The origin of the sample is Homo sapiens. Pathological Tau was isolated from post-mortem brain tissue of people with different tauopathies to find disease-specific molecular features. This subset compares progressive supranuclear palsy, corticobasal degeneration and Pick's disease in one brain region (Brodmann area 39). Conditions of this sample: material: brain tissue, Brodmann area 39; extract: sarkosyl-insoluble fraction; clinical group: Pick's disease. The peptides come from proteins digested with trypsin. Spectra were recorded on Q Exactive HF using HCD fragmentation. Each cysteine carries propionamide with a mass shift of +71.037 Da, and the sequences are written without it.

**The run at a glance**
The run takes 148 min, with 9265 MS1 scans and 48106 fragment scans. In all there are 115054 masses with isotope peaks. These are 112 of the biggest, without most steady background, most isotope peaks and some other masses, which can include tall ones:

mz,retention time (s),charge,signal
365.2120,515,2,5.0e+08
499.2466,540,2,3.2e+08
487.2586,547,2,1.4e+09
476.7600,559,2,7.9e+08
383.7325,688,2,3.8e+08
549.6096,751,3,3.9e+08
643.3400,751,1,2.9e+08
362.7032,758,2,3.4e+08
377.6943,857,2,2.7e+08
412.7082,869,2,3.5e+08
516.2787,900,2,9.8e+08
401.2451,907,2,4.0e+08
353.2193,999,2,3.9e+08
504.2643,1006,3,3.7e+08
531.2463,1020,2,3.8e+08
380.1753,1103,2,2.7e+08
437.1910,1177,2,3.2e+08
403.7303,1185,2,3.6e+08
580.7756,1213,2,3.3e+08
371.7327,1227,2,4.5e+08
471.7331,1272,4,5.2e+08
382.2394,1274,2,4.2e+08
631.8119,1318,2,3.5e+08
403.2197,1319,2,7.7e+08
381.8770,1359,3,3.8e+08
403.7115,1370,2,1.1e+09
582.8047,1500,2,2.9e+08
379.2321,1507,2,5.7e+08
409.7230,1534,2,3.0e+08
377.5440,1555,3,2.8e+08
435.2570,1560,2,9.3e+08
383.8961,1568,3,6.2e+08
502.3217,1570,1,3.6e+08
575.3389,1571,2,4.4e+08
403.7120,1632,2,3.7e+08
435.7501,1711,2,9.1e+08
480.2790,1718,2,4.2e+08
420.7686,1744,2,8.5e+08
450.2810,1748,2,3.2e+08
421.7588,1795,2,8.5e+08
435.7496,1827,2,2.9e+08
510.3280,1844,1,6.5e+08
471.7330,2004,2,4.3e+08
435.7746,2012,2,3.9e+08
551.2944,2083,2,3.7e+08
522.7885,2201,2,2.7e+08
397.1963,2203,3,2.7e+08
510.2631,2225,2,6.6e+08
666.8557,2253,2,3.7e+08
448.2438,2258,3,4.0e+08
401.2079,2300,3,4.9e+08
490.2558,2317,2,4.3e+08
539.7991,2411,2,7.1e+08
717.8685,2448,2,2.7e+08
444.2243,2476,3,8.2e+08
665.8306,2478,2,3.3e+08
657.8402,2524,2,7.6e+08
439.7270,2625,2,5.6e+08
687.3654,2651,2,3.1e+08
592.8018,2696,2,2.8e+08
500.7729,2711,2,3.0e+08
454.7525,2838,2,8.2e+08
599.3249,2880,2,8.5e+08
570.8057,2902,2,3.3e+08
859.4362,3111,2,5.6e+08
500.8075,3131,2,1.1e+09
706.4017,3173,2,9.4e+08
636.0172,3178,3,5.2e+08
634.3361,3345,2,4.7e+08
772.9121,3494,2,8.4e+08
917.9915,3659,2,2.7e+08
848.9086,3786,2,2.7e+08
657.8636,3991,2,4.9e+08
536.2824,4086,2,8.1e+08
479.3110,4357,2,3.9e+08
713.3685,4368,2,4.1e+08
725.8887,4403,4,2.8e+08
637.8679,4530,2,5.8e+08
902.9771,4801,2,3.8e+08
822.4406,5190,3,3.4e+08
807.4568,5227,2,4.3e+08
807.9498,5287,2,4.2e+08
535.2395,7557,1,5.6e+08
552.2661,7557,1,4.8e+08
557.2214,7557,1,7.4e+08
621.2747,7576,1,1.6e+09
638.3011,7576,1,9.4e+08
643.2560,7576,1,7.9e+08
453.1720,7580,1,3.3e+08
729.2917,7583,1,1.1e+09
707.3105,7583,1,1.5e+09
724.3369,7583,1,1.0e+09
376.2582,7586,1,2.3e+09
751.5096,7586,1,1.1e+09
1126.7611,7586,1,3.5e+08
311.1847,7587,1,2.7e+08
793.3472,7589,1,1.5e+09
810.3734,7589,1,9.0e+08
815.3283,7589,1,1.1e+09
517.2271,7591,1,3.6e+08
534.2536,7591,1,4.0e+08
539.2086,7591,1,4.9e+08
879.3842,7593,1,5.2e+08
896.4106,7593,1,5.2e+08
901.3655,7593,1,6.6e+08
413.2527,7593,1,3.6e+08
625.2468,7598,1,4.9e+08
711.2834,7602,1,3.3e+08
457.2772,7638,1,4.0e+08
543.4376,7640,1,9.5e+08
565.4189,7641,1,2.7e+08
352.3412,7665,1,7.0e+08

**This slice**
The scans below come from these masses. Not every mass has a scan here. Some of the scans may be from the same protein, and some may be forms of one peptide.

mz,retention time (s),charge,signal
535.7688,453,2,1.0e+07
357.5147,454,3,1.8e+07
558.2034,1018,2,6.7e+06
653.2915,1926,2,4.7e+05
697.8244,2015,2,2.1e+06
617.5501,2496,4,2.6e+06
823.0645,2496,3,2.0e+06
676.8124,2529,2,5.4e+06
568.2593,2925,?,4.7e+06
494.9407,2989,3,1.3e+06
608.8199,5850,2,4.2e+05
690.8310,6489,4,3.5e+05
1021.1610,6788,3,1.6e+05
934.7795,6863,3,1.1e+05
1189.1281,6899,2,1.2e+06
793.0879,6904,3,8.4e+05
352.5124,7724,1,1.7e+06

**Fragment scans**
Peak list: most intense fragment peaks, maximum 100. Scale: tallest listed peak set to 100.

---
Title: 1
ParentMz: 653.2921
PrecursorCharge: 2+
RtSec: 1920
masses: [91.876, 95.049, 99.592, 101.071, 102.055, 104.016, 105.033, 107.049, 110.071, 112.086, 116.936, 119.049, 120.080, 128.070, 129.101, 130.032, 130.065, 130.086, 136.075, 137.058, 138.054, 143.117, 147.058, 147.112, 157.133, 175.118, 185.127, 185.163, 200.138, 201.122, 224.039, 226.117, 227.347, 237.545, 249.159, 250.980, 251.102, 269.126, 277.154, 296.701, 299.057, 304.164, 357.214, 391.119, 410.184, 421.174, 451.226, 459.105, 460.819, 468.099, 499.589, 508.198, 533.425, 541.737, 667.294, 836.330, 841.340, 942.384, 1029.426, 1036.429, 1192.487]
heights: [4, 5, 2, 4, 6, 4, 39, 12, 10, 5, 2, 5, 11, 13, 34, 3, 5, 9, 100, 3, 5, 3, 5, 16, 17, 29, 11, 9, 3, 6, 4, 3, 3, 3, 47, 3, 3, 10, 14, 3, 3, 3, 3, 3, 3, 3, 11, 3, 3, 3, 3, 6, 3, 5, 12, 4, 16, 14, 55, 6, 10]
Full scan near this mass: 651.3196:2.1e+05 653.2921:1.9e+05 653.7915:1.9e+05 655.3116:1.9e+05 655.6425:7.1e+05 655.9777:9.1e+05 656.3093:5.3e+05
Leading candidate: IYSTCTDFER
Est. probability: 99%
What each peak is: 102.055 (imm E), 112.086 (imm R-NH3), 120.080 (imm F), 136.075 (imm Y), 175.118 (y1+), 249.159 (a2+), 251.102 (internal-YS), 277.154 (b2+), 304.164 (y2+), 421.174 (y6++), 451.226 (y3+), 667.294 (y5+), 841.340 (y6+), 942.384 (y7+), 1029.426 (y8+), 1192.487 (y9+)

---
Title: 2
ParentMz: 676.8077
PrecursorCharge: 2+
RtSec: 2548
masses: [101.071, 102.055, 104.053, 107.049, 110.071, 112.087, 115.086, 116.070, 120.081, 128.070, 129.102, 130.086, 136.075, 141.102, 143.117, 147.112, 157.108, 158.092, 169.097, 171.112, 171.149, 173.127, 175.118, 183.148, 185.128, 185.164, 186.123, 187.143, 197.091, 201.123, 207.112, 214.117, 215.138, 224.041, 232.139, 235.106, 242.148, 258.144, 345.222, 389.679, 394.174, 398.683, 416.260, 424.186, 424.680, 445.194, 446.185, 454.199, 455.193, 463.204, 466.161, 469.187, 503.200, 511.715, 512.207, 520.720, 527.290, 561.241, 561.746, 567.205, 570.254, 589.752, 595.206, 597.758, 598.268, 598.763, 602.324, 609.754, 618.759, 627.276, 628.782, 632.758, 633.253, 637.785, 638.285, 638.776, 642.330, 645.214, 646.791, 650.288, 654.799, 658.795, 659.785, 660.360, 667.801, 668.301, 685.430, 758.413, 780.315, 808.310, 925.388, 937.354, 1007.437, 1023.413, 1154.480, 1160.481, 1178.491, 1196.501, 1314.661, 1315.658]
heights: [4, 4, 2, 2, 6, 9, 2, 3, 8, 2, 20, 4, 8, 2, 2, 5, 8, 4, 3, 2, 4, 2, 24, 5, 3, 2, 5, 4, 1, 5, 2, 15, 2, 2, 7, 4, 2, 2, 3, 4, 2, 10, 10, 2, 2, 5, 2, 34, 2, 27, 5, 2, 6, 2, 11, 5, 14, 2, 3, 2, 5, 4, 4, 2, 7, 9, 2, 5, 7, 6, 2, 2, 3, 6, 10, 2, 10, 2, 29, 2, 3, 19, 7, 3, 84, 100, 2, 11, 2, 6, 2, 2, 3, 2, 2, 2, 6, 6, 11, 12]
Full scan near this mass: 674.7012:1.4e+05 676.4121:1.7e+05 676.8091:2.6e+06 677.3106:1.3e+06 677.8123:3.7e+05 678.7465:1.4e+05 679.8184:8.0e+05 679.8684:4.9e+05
Leading candidate: no reliable match

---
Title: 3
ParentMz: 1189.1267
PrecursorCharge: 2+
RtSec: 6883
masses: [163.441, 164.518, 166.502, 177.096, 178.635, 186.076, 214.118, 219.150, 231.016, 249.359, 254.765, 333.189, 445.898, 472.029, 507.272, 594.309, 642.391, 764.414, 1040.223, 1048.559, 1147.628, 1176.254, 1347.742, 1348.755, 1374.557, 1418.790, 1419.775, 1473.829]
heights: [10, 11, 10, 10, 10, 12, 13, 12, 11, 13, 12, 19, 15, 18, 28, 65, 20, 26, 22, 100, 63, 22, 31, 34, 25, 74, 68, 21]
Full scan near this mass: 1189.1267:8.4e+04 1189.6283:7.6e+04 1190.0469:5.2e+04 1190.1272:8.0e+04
Leading candidate: ALGSDLDSSLASLVGNLGISGTTTK
Est. probability: 90%
What each peak is: 507.272 (y5+), 594.309 (y6+), 764.414 (y8+), 1048.559 (y11+), 1147.628 (y12+), 1347.742 (y14+), 1348.755 (y14+ iso1), 1418.790 (y15+)

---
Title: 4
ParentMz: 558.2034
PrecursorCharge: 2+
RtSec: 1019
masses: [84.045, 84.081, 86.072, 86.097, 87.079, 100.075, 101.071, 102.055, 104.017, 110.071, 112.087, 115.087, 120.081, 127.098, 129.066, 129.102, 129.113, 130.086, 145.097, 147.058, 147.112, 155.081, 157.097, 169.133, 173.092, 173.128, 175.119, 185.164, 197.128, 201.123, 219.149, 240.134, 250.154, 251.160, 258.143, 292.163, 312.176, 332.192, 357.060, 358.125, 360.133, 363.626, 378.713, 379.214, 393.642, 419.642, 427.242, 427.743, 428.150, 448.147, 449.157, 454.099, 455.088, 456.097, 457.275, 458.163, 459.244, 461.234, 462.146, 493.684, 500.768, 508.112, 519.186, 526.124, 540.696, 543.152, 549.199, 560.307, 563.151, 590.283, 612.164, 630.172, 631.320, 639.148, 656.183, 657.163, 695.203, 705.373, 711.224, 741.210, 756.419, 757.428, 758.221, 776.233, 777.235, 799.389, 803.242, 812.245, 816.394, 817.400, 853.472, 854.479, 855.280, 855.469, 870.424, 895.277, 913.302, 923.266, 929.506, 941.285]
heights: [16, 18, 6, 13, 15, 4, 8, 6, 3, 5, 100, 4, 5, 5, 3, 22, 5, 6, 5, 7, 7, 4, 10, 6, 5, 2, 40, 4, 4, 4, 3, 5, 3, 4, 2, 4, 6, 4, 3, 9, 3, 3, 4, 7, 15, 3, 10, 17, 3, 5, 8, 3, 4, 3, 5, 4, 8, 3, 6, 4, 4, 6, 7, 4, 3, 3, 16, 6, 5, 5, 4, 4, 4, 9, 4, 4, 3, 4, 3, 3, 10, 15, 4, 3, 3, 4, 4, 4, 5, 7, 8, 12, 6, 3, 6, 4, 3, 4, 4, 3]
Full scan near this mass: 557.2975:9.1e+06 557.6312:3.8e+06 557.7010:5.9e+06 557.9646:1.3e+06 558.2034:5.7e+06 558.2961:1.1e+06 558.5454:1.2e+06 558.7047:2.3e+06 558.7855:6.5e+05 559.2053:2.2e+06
Leading candidate: no peptide assigned

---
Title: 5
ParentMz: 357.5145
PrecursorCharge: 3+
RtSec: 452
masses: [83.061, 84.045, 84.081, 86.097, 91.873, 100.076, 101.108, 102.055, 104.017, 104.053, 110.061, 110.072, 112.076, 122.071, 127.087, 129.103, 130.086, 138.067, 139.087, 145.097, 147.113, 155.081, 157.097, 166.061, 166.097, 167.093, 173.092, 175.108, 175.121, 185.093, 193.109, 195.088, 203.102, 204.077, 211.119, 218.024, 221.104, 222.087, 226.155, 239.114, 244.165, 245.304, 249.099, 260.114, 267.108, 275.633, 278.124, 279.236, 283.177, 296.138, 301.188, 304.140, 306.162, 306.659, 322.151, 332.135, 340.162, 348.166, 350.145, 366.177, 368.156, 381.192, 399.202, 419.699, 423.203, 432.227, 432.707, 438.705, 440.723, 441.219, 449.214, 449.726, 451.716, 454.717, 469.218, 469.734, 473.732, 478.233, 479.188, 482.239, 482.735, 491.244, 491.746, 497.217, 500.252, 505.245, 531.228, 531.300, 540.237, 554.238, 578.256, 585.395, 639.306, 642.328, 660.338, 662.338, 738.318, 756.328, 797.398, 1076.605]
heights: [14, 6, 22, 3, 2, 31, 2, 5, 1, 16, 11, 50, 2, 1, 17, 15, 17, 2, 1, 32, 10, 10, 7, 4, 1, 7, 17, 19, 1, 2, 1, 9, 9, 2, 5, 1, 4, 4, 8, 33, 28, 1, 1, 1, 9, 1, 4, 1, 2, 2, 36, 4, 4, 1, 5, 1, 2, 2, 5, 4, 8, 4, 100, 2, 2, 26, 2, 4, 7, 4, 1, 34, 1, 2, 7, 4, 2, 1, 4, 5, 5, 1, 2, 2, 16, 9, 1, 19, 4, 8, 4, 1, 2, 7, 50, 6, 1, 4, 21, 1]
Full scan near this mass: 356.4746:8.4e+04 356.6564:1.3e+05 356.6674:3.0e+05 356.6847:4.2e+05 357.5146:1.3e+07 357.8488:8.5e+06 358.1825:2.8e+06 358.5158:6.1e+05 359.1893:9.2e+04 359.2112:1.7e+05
Leading candidate: ATTHEVMGPK
Est. probability: 99%
What each peak is: 84.045 (imm E-H2O), 84.081 (imm K-NH3), 101.108 (imm K), 102.055 (imm E), 104.053 (imm M), 110.072 (imm H), 129.103 (y1-H2O+), 130.086 (y1-NH3+), 145.097 (a2+), 147.113 (y1+), 155.081 (b2-H2O+), 173.092 (b2+), 175.108 (internal-TT-CO), 185.093 (internal-TT-H2O), 203.102 (internal-TT), 211.119 (internal-TH-CO), 221.104 (internal-TH-H2O), 226.155 (y2-H2O+), 239.114 (internal-TH), 244.165 (y2+), 249.099 (internal-HE-H2O), 267.108 (internal-HE), 283.177 (y3-H2O+), 301.188 (y3+), 322.151 (internal-TTH-H2O), 340.162 (internal-TTH), 348.166 (internal-HEV-H2O), 350.145 (internal-THE-H2O), 366.177 (internal-HEV), 368.156 (internal-THE), 399.202 (y7++), 432.227 (y4+), 440.723 (y8-H2O++), 449.726 (y8++), 491.244 (y9-H2O++), 491.746 (y9-H2O++ iso1), 497.217 (internal-HEVM), 500.252 (y9++), 531.300 (y5+), 540.237 (b5+), 639.306 (b6+), 642.328 (y6-H2O+), 660.338 (y6+), 797.398 (y7+)

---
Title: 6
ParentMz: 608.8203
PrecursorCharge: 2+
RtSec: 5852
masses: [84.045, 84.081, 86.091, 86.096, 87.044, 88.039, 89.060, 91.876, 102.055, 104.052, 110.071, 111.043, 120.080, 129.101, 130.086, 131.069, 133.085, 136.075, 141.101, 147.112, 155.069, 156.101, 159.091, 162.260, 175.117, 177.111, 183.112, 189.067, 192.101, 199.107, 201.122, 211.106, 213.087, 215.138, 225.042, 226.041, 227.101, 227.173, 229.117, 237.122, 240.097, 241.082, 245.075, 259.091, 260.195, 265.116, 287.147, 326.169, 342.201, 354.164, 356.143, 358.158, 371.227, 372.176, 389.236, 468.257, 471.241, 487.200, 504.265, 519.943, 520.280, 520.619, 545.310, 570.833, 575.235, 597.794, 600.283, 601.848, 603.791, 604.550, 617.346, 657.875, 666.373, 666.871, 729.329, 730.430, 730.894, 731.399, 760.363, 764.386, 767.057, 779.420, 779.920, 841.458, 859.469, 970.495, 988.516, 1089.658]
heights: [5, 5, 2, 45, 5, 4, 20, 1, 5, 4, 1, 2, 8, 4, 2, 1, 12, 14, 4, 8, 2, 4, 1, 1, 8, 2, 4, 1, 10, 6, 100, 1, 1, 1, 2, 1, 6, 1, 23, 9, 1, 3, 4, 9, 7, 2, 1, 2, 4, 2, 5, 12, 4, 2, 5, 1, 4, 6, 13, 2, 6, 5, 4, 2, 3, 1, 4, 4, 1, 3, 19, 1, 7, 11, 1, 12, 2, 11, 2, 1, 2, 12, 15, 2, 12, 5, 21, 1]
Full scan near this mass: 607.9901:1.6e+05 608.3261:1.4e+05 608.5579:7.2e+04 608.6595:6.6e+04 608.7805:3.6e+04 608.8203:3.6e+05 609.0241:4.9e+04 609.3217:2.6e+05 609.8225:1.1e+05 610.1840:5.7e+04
Leading candidate: DIEEIIDELK
Est. probability: 99%
What each peak is: 84.045 (imm E-H2O), 84.081 (imm K-NH3), 86.096 (imm L/I), 88.039 (a1+), 102.055 (imm E), 129.101 (y1-H2O+), 130.086 (y1-NH3+), 147.112 (y1+), 201.122 (a2+), 211.106 (b2-H2O+), 227.173 (internal-II), 229.117 (b2+), 241.082 (internal-EE-H2O), 245.075 (internal-DE), 259.091 (internal-EE), 260.195 (y2+), 342.201 (internal-IID), 354.164 (internal-IEE-H2O), 358.158 (b3+), 371.227 (y3-H2O+), 372.176 (internal-IEE), 389.236 (y3+), 471.241 (internal-EIID), 487.200 (b4+), 504.265 (y4+), 600.283 (b5+), 617.346 (y5+), 730.430 (y6+), 841.458 (y7-H2O+), 859.469 (y7+), 970.495 (y8-H2O+), 988.516 (y8+)

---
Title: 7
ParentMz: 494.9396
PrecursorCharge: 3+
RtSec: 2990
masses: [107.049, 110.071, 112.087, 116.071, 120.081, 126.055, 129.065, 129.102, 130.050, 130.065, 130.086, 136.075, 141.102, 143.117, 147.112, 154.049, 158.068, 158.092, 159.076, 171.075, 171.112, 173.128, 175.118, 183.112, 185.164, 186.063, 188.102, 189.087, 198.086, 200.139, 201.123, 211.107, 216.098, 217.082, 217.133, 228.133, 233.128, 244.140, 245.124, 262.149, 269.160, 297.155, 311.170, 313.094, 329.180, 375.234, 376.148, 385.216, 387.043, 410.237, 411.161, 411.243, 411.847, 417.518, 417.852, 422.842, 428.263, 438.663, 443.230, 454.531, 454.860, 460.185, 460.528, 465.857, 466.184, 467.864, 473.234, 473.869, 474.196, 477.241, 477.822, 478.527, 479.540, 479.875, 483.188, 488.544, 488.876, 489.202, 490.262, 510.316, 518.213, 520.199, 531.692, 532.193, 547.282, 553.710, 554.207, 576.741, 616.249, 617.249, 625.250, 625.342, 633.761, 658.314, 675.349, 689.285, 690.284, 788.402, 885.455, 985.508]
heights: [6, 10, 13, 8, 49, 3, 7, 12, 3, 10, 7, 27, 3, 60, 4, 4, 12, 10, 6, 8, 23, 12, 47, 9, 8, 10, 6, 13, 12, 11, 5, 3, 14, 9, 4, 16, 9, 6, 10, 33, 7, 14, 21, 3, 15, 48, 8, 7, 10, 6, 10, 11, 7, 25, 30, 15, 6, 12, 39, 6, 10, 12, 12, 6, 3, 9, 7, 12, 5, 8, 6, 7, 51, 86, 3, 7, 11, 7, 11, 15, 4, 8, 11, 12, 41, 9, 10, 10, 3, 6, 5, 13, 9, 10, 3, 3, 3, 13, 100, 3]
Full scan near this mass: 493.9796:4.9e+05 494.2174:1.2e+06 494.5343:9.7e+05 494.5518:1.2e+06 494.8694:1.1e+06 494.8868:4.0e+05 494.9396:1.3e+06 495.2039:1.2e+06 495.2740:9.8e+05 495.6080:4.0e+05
Leading candidate: AVINTVPYDVVHR
Est. probability: 99%
What each peak is: 110.071 (imm H), 112.087 (imm R-NH3), 136.075 (imm Y), 143.117 (a2+), 158.092 (y1-NH3+), 171.112 (b2+), 175.118 (y1+), 311.170 (internal-INT-H2O), 329.180 (internal-INT), 376.148 (internal-PYD), 411.243 (y3+), 443.230 (y7++), 510.316 (y4+), 625.342 (y5+), 788.402 (y6+), 885.455 (y7+)

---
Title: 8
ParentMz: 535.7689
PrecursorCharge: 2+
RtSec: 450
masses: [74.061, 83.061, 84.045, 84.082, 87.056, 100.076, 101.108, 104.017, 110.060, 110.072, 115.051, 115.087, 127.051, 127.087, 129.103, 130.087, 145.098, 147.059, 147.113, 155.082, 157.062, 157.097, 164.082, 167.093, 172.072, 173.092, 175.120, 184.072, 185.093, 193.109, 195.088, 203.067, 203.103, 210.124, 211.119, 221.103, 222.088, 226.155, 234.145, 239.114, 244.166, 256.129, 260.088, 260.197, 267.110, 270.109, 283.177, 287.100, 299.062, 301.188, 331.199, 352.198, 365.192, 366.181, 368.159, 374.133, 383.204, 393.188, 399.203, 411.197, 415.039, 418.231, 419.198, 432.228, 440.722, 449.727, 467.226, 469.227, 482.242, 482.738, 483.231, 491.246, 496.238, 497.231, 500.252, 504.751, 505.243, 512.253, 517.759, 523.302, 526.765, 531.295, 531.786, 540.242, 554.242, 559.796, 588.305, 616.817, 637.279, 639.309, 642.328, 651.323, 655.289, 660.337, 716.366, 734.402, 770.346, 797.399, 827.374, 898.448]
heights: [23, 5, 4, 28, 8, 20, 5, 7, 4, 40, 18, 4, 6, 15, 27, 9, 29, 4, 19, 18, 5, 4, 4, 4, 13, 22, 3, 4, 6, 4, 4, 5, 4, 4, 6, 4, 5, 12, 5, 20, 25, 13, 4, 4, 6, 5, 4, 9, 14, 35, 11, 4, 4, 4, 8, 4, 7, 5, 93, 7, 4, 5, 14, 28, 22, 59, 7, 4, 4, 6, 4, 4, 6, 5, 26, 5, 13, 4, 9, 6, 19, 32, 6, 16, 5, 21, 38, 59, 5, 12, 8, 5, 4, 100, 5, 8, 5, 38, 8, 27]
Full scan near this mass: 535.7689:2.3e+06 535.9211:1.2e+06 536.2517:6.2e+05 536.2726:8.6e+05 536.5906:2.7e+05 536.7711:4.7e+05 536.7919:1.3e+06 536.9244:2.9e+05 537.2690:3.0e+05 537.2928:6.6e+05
The same neutral mass as scan 5, in a different charge state and at about the same time. The peaks in common include that scan's y3+, y4+, y5+, y6+, y7+, y7++, y8++ and y9++.
Leading candidate: ATTHEVMGPK
Est. probability: 99%
What each peak is: 74.061 (imm T), 84.045 (imm E-H2O), 84.082 (imm K-NH3), 101.108 (imm K), 110.072 (imm H), 129.103 (y1-H2O+), 130.087 (y1-NH3+), 145.098 (a2+), 147.113 (y1+), 155.082 (b2-H2O+), 173.092 (b2+), 185.093 (internal-TT-H2O), 203.103 (internal-TT), 211.119 (internal-TH-CO), 221.103 (internal-TH-H2O), 226.155 (y2-H2O+), 239.114 (internal-TH), 244.166 (y2+), 256.129 (b3-H2O+), 267.110 (internal-HE), 283.177 (y3-H2O+), 301.188 (y3+), 366.181 (internal-HEV), 368.159 (internal-THE), 383.204 (a4+), 393.188 (b4-H2O+), 399.203 (y7++), 411.197 (b4+), 432.228 (y4+), 440.722 (y8-H2O++), 449.727 (y8++), 467.226 (internal-THEV), 491.246 (y9-H2O++), 500.252 (y9++), 526.765 (precursor-H2O++), 531.295 (y5+), 540.242 (b5+), 639.309 (b6+), 642.328 (y6-H2O+), 660.337 (y6+), 770.346 (b7+), 797.399 (y7+), 827.374 (b8+), 898.448 (y8+)

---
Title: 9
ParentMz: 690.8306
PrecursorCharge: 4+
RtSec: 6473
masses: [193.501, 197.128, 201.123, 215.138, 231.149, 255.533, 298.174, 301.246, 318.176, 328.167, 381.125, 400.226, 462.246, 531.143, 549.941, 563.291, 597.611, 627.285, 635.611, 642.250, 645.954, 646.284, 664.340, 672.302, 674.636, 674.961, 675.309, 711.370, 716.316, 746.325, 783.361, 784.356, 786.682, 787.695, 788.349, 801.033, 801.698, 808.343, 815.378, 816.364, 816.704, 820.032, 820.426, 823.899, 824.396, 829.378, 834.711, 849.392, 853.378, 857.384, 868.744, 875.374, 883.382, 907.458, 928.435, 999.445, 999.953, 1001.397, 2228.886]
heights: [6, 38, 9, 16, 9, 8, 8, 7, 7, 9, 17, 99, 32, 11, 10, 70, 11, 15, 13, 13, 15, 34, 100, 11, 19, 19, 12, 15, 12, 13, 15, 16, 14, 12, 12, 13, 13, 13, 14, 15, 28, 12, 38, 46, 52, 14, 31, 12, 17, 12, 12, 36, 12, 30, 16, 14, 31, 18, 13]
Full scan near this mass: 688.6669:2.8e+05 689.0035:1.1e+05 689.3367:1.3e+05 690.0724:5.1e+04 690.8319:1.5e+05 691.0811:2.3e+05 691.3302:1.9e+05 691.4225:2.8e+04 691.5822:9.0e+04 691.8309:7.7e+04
Leading candidate: LTTPTYGDLNHLVSATMSGVTTCLR plus a calcium ion in place of two protons (+37.947 Da), site not determined
Est. probability: 40%
What each peak is: 197.128 (b2-H2O+), 215.138 (b2+), 298.174 (b3-H2O+), 462.246 (y3+), 563.291 (y4+), 664.340 (y5+), 783.361 (y21+++), 820.426 (y7+), 849.392 (y23+++), 853.378 (b16-NH3++), 907.458 (y8+), 999.445 (b19++), 999.953 (b19++ iso1)

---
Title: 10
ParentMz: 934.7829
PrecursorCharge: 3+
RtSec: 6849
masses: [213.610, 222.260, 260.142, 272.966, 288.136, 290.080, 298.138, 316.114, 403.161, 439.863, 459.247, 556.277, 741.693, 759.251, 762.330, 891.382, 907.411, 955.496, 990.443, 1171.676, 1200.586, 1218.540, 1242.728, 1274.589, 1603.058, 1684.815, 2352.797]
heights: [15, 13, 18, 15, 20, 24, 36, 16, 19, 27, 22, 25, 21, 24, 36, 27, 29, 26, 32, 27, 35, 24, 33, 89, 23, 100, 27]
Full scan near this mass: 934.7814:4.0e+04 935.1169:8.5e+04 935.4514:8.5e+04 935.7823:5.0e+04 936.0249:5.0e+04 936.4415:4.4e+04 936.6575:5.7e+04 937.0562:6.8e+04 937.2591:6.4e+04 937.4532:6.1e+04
Leading candidate: ICDPGLTAFEPEALGNLVEGMDFHR
Est. probability: 90%
What each peak is: 260.142 (a2+), 288.136 (b2+), 290.080 (internal-CD), 298.138 (internal-PEA), 403.161 (b3+), 459.247 (y3+), 762.330 (y6+), 891.382 (y7+), 990.443 (y8+), 1200.586 (y22++), 1274.589 (y11+), 1684.815 (y15+)

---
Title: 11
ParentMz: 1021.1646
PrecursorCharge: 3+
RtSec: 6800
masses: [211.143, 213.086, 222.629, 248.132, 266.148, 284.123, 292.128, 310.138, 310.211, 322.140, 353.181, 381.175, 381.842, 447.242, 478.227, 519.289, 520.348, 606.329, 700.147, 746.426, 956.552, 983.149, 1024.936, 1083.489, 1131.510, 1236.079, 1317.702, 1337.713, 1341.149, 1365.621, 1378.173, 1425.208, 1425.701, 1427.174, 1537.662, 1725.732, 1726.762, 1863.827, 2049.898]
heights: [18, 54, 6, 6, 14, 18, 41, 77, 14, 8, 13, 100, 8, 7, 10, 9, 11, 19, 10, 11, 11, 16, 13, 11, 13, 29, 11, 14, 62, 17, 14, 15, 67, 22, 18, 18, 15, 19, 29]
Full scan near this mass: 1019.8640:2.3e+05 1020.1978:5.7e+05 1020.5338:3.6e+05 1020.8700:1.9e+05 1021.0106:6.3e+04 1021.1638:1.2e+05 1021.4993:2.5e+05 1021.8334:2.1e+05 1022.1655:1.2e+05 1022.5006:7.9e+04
Leading candidate: DPPAPLPLVIWHGMGDSCCNPLSMGAIK
Est. probability: 90%
What each peak is: 211.143 (internal-PL), 213.086 (b2+), 266.148 (internal-PPA), 292.128 (b3-H2O+), 310.138 (b3+), 310.211 (internal-PLV), 353.181 (a4+), 381.175 (b4+), 478.227 (b5+), 519.289 (y5+), 520.348 (internal-PLPLV), 606.329 (y6+), 746.426 (internal-PLVIWH), 1024.936 (y18++), 1236.079 (y22++), 1341.149 (y24++), 1365.621 (y12+), 1425.208 (y26++), 1537.662 (y14+), 1725.732 (y16+)

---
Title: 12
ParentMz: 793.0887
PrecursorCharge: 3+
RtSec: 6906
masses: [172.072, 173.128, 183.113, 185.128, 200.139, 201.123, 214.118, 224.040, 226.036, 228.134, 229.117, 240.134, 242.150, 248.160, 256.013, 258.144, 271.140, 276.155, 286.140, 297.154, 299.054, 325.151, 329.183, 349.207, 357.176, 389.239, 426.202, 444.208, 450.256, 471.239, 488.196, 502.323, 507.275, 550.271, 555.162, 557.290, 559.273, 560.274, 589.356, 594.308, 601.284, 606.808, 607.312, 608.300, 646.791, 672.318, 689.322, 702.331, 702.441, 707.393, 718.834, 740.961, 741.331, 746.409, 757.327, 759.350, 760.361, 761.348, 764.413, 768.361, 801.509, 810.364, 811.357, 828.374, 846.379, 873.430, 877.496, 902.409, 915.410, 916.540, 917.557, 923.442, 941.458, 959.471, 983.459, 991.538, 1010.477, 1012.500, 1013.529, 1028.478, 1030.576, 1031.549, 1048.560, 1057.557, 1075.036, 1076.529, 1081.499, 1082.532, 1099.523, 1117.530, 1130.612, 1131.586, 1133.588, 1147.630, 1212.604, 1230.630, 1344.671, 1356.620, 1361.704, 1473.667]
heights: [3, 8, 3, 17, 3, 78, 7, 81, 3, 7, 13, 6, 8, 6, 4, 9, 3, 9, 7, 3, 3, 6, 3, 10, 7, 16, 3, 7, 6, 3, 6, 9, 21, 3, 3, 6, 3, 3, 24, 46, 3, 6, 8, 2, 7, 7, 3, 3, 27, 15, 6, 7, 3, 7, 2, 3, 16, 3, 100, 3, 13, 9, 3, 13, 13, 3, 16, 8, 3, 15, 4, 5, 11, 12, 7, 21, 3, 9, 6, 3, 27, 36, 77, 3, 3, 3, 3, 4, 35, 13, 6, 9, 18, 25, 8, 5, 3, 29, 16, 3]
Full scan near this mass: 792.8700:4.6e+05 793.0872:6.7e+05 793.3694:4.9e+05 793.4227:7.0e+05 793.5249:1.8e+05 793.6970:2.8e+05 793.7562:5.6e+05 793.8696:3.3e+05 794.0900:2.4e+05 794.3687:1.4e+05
Same neutral mass as scan 3, at another charge and at about the same time. The peaks in common include that scan's y5+, y6+, y8+, y11+ and y12+.
Leading candidate: ALGSDLDSSLASLVGNLGISGTTTK
Est. probability: 99%
What each peak is: 172.072 (internal-GN), 173.128 (internal-SL-CO), 183.113 (internal-SL-H2O), 185.128 (b2+), 200.139 (internal-NL-CO), 201.123 (internal-SL), 228.134 (internal-NL), 229.117 (internal-DL), 240.134 (internal-LGS-H2O), 242.150 (b3+), 248.160 (y2+), 258.144 (internal-LGS), 271.140 (internal-VGN), 329.183 (b4+), 349.207 (y3+), 426.202 (b5-H2O+), 444.208 (b5+), 450.256 (y4+), 507.275 (y5+), 557.290 (b6+), 594.308 (y6+), 672.318 (b7+), 707.393 (y7+), 746.409 (y8-H2O+), 759.350 (b8+), 764.413 (y8+), 828.374 (b9-H2O+), 846.379 (b9+), 877.496 (y9+), 941.458 (b10-H2O+), 959.471 (b10+), 991.538 (y10+), 1012.500 (b11-H2O+), 1048.560 (y11+), 1099.523 (b12-H2O+), 1117.530 (b12+), 1130.612 (y12-NH3+), 1147.630 (y12+), 1212.604 (b13-H2O+), 1230.630 (b13+)

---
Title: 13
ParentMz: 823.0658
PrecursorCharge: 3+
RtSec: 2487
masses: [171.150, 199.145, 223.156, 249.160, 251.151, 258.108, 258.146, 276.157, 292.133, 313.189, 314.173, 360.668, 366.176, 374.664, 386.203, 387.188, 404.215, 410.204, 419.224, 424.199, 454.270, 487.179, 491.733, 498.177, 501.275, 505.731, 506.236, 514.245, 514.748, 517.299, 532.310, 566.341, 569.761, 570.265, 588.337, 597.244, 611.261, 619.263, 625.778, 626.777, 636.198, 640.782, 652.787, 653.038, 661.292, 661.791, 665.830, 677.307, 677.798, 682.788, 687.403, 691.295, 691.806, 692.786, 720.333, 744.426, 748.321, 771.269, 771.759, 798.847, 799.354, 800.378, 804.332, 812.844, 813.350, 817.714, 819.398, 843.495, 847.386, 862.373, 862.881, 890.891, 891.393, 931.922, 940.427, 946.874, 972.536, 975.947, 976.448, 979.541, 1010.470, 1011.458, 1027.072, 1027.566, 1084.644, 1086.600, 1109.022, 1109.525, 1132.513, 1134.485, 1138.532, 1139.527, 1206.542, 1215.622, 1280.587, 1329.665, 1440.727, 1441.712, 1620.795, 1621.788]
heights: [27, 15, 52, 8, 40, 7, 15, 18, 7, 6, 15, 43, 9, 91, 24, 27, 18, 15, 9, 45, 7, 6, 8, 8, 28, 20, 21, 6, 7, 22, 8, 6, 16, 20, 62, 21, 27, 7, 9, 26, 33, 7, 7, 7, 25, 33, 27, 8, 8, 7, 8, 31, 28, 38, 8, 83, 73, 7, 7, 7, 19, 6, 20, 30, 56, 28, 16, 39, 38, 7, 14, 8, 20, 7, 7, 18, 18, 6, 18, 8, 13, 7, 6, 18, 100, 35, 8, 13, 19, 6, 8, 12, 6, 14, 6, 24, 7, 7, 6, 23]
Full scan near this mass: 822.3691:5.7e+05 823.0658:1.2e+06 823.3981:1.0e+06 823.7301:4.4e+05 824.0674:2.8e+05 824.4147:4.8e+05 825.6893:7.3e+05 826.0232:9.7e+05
Leading candidate: HIDCAHVYQNENEVGVAIQEK
Est. probability: 90%
What each peak is: 223.156 (a2+), 251.151 (b2+), 258.108 (internal-QE), 258.146 (y2-H2O+), 276.157 (y2+), 313.189 (internal-AIQ), 366.176 (b3+), 374.664 (b6++), 386.203 (y3-H2O+), 387.188 (y3-NH3+), 404.215 (y3+), 424.199 (b7++), 487.179 (internal-NENE), 498.177 (internal-DCAH), 505.731 (b8++), 506.236 (b8++ iso1), 517.299 (y4+), 569.761 (b9++), 570.265 (b9++ iso1), 588.337 (y5+), 611.261 (b5+), 626.777 (b10++), 682.788 (b11-NH3++), 687.403 (y6+), 691.295 (b11++), 744.426 (y7+), 748.321 (b6+), 804.332 (b13-NH3++), 812.844 (b13++), 813.350 (b13++ iso1), 819.398 (a7+), 843.495 (y8+), 847.386 (b7+), 862.373 (b14++), 890.891 (b15++), 931.922 (b16-NH3++), 940.427 (b16++), 972.536 (y9+), 975.947 (b17++), 1109.022 (y19++), 1109.525 (y19++ iso1), 1215.622 (y11+), 1329.665 (y12+), 1620.795 (y14+)

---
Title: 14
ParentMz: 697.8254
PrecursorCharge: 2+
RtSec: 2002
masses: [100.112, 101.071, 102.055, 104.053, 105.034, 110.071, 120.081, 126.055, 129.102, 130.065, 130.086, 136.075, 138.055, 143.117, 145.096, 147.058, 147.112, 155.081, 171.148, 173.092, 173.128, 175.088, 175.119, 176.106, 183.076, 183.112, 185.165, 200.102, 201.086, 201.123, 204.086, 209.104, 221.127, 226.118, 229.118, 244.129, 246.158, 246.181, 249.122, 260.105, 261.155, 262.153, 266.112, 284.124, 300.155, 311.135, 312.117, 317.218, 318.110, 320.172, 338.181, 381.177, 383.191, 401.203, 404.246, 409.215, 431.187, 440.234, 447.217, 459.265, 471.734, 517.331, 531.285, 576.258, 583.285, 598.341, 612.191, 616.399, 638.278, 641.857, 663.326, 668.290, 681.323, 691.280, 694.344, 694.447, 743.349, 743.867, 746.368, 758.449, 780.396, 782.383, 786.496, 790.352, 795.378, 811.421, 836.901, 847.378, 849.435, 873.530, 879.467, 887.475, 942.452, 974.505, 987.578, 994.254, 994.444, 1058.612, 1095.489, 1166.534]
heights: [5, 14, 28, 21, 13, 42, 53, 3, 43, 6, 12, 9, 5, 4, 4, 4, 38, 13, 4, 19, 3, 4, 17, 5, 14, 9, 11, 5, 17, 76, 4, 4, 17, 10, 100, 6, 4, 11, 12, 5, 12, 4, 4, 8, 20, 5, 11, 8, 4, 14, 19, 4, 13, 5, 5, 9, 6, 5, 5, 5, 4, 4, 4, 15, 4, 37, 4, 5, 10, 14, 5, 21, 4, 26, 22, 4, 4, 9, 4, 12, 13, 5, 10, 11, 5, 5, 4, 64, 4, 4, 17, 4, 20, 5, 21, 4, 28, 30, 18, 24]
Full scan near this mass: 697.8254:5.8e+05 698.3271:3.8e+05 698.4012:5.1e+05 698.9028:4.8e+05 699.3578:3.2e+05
Leading candidate: EVATFYTMYNR
Est. probability: 95%
What each peak is: 102.055 (a1+), 104.053 (imm M), 120.081 (imm F), 136.075 (imm Y), 175.119 (y1+), 201.123 (a2+), 229.118 (b2+), 300.155 (b3+), 383.191 (b4-H2O+), 401.203 (b4+), 847.378 (y6+), 994.444 (y7+), 1095.489 (y8+), 1166.534 (y9+)

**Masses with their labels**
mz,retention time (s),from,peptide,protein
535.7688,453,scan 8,ATTHEVMGPK,SNAP91
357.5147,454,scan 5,ATTHEVMGPK,SNAP91
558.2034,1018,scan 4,unlabelled,-
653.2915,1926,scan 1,IYSTCTDFER,DNAJC6
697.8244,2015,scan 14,EVATFYTMYNR,NDUFV2
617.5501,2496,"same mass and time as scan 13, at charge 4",HIDCAHVYQNENEVGVAIQEK,AKR1B1
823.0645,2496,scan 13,HIDCAHVYQNENEVGVAIQEK,AKR1B1
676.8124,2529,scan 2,unlabelled,-
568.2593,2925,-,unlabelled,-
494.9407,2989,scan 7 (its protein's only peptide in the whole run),AVINTVPYDVVHR,TMLHE (rests on one peptide)
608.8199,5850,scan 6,DIEEIIDELK,NDUFV2
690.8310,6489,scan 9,"LTTPTYGDLNHLVSATMSGVTTCLR, carrying a calcium ion in place of two protons (+37.947 Da) at an undetermined site (only a guess)","TUBB4B (or a close relative), if the peptide is right"
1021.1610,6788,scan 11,DPPAPLPLVIWHGMGDSCCNPLSMGAIK,PPT1
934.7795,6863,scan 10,ICDPGLTAFEPEALGNLVEGMDFHR,CAMK2D
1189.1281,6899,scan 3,ALGSDLDSSLASLVGNLGISGTTTK,SNAP91
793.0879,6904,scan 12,ALGSDLDSSLASLVGNLGISGTTTK,SNAP91
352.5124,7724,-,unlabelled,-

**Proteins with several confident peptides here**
- Scans 3, 5, 8 and 12: 2 peptides of Clathrin coat assembly protein AP180 (SNAP91, O60641). These scans cover residues 29-38 and 752-776 of its 907 residues.
- Scans 6 and 14: 2 peptides of NADH dehydrogenase [ubiquinone] flavoprotein 2, mitochondrial (NDUFV2, P19404). These scans cover residues 114-124 and 200-209 of its 249 residues.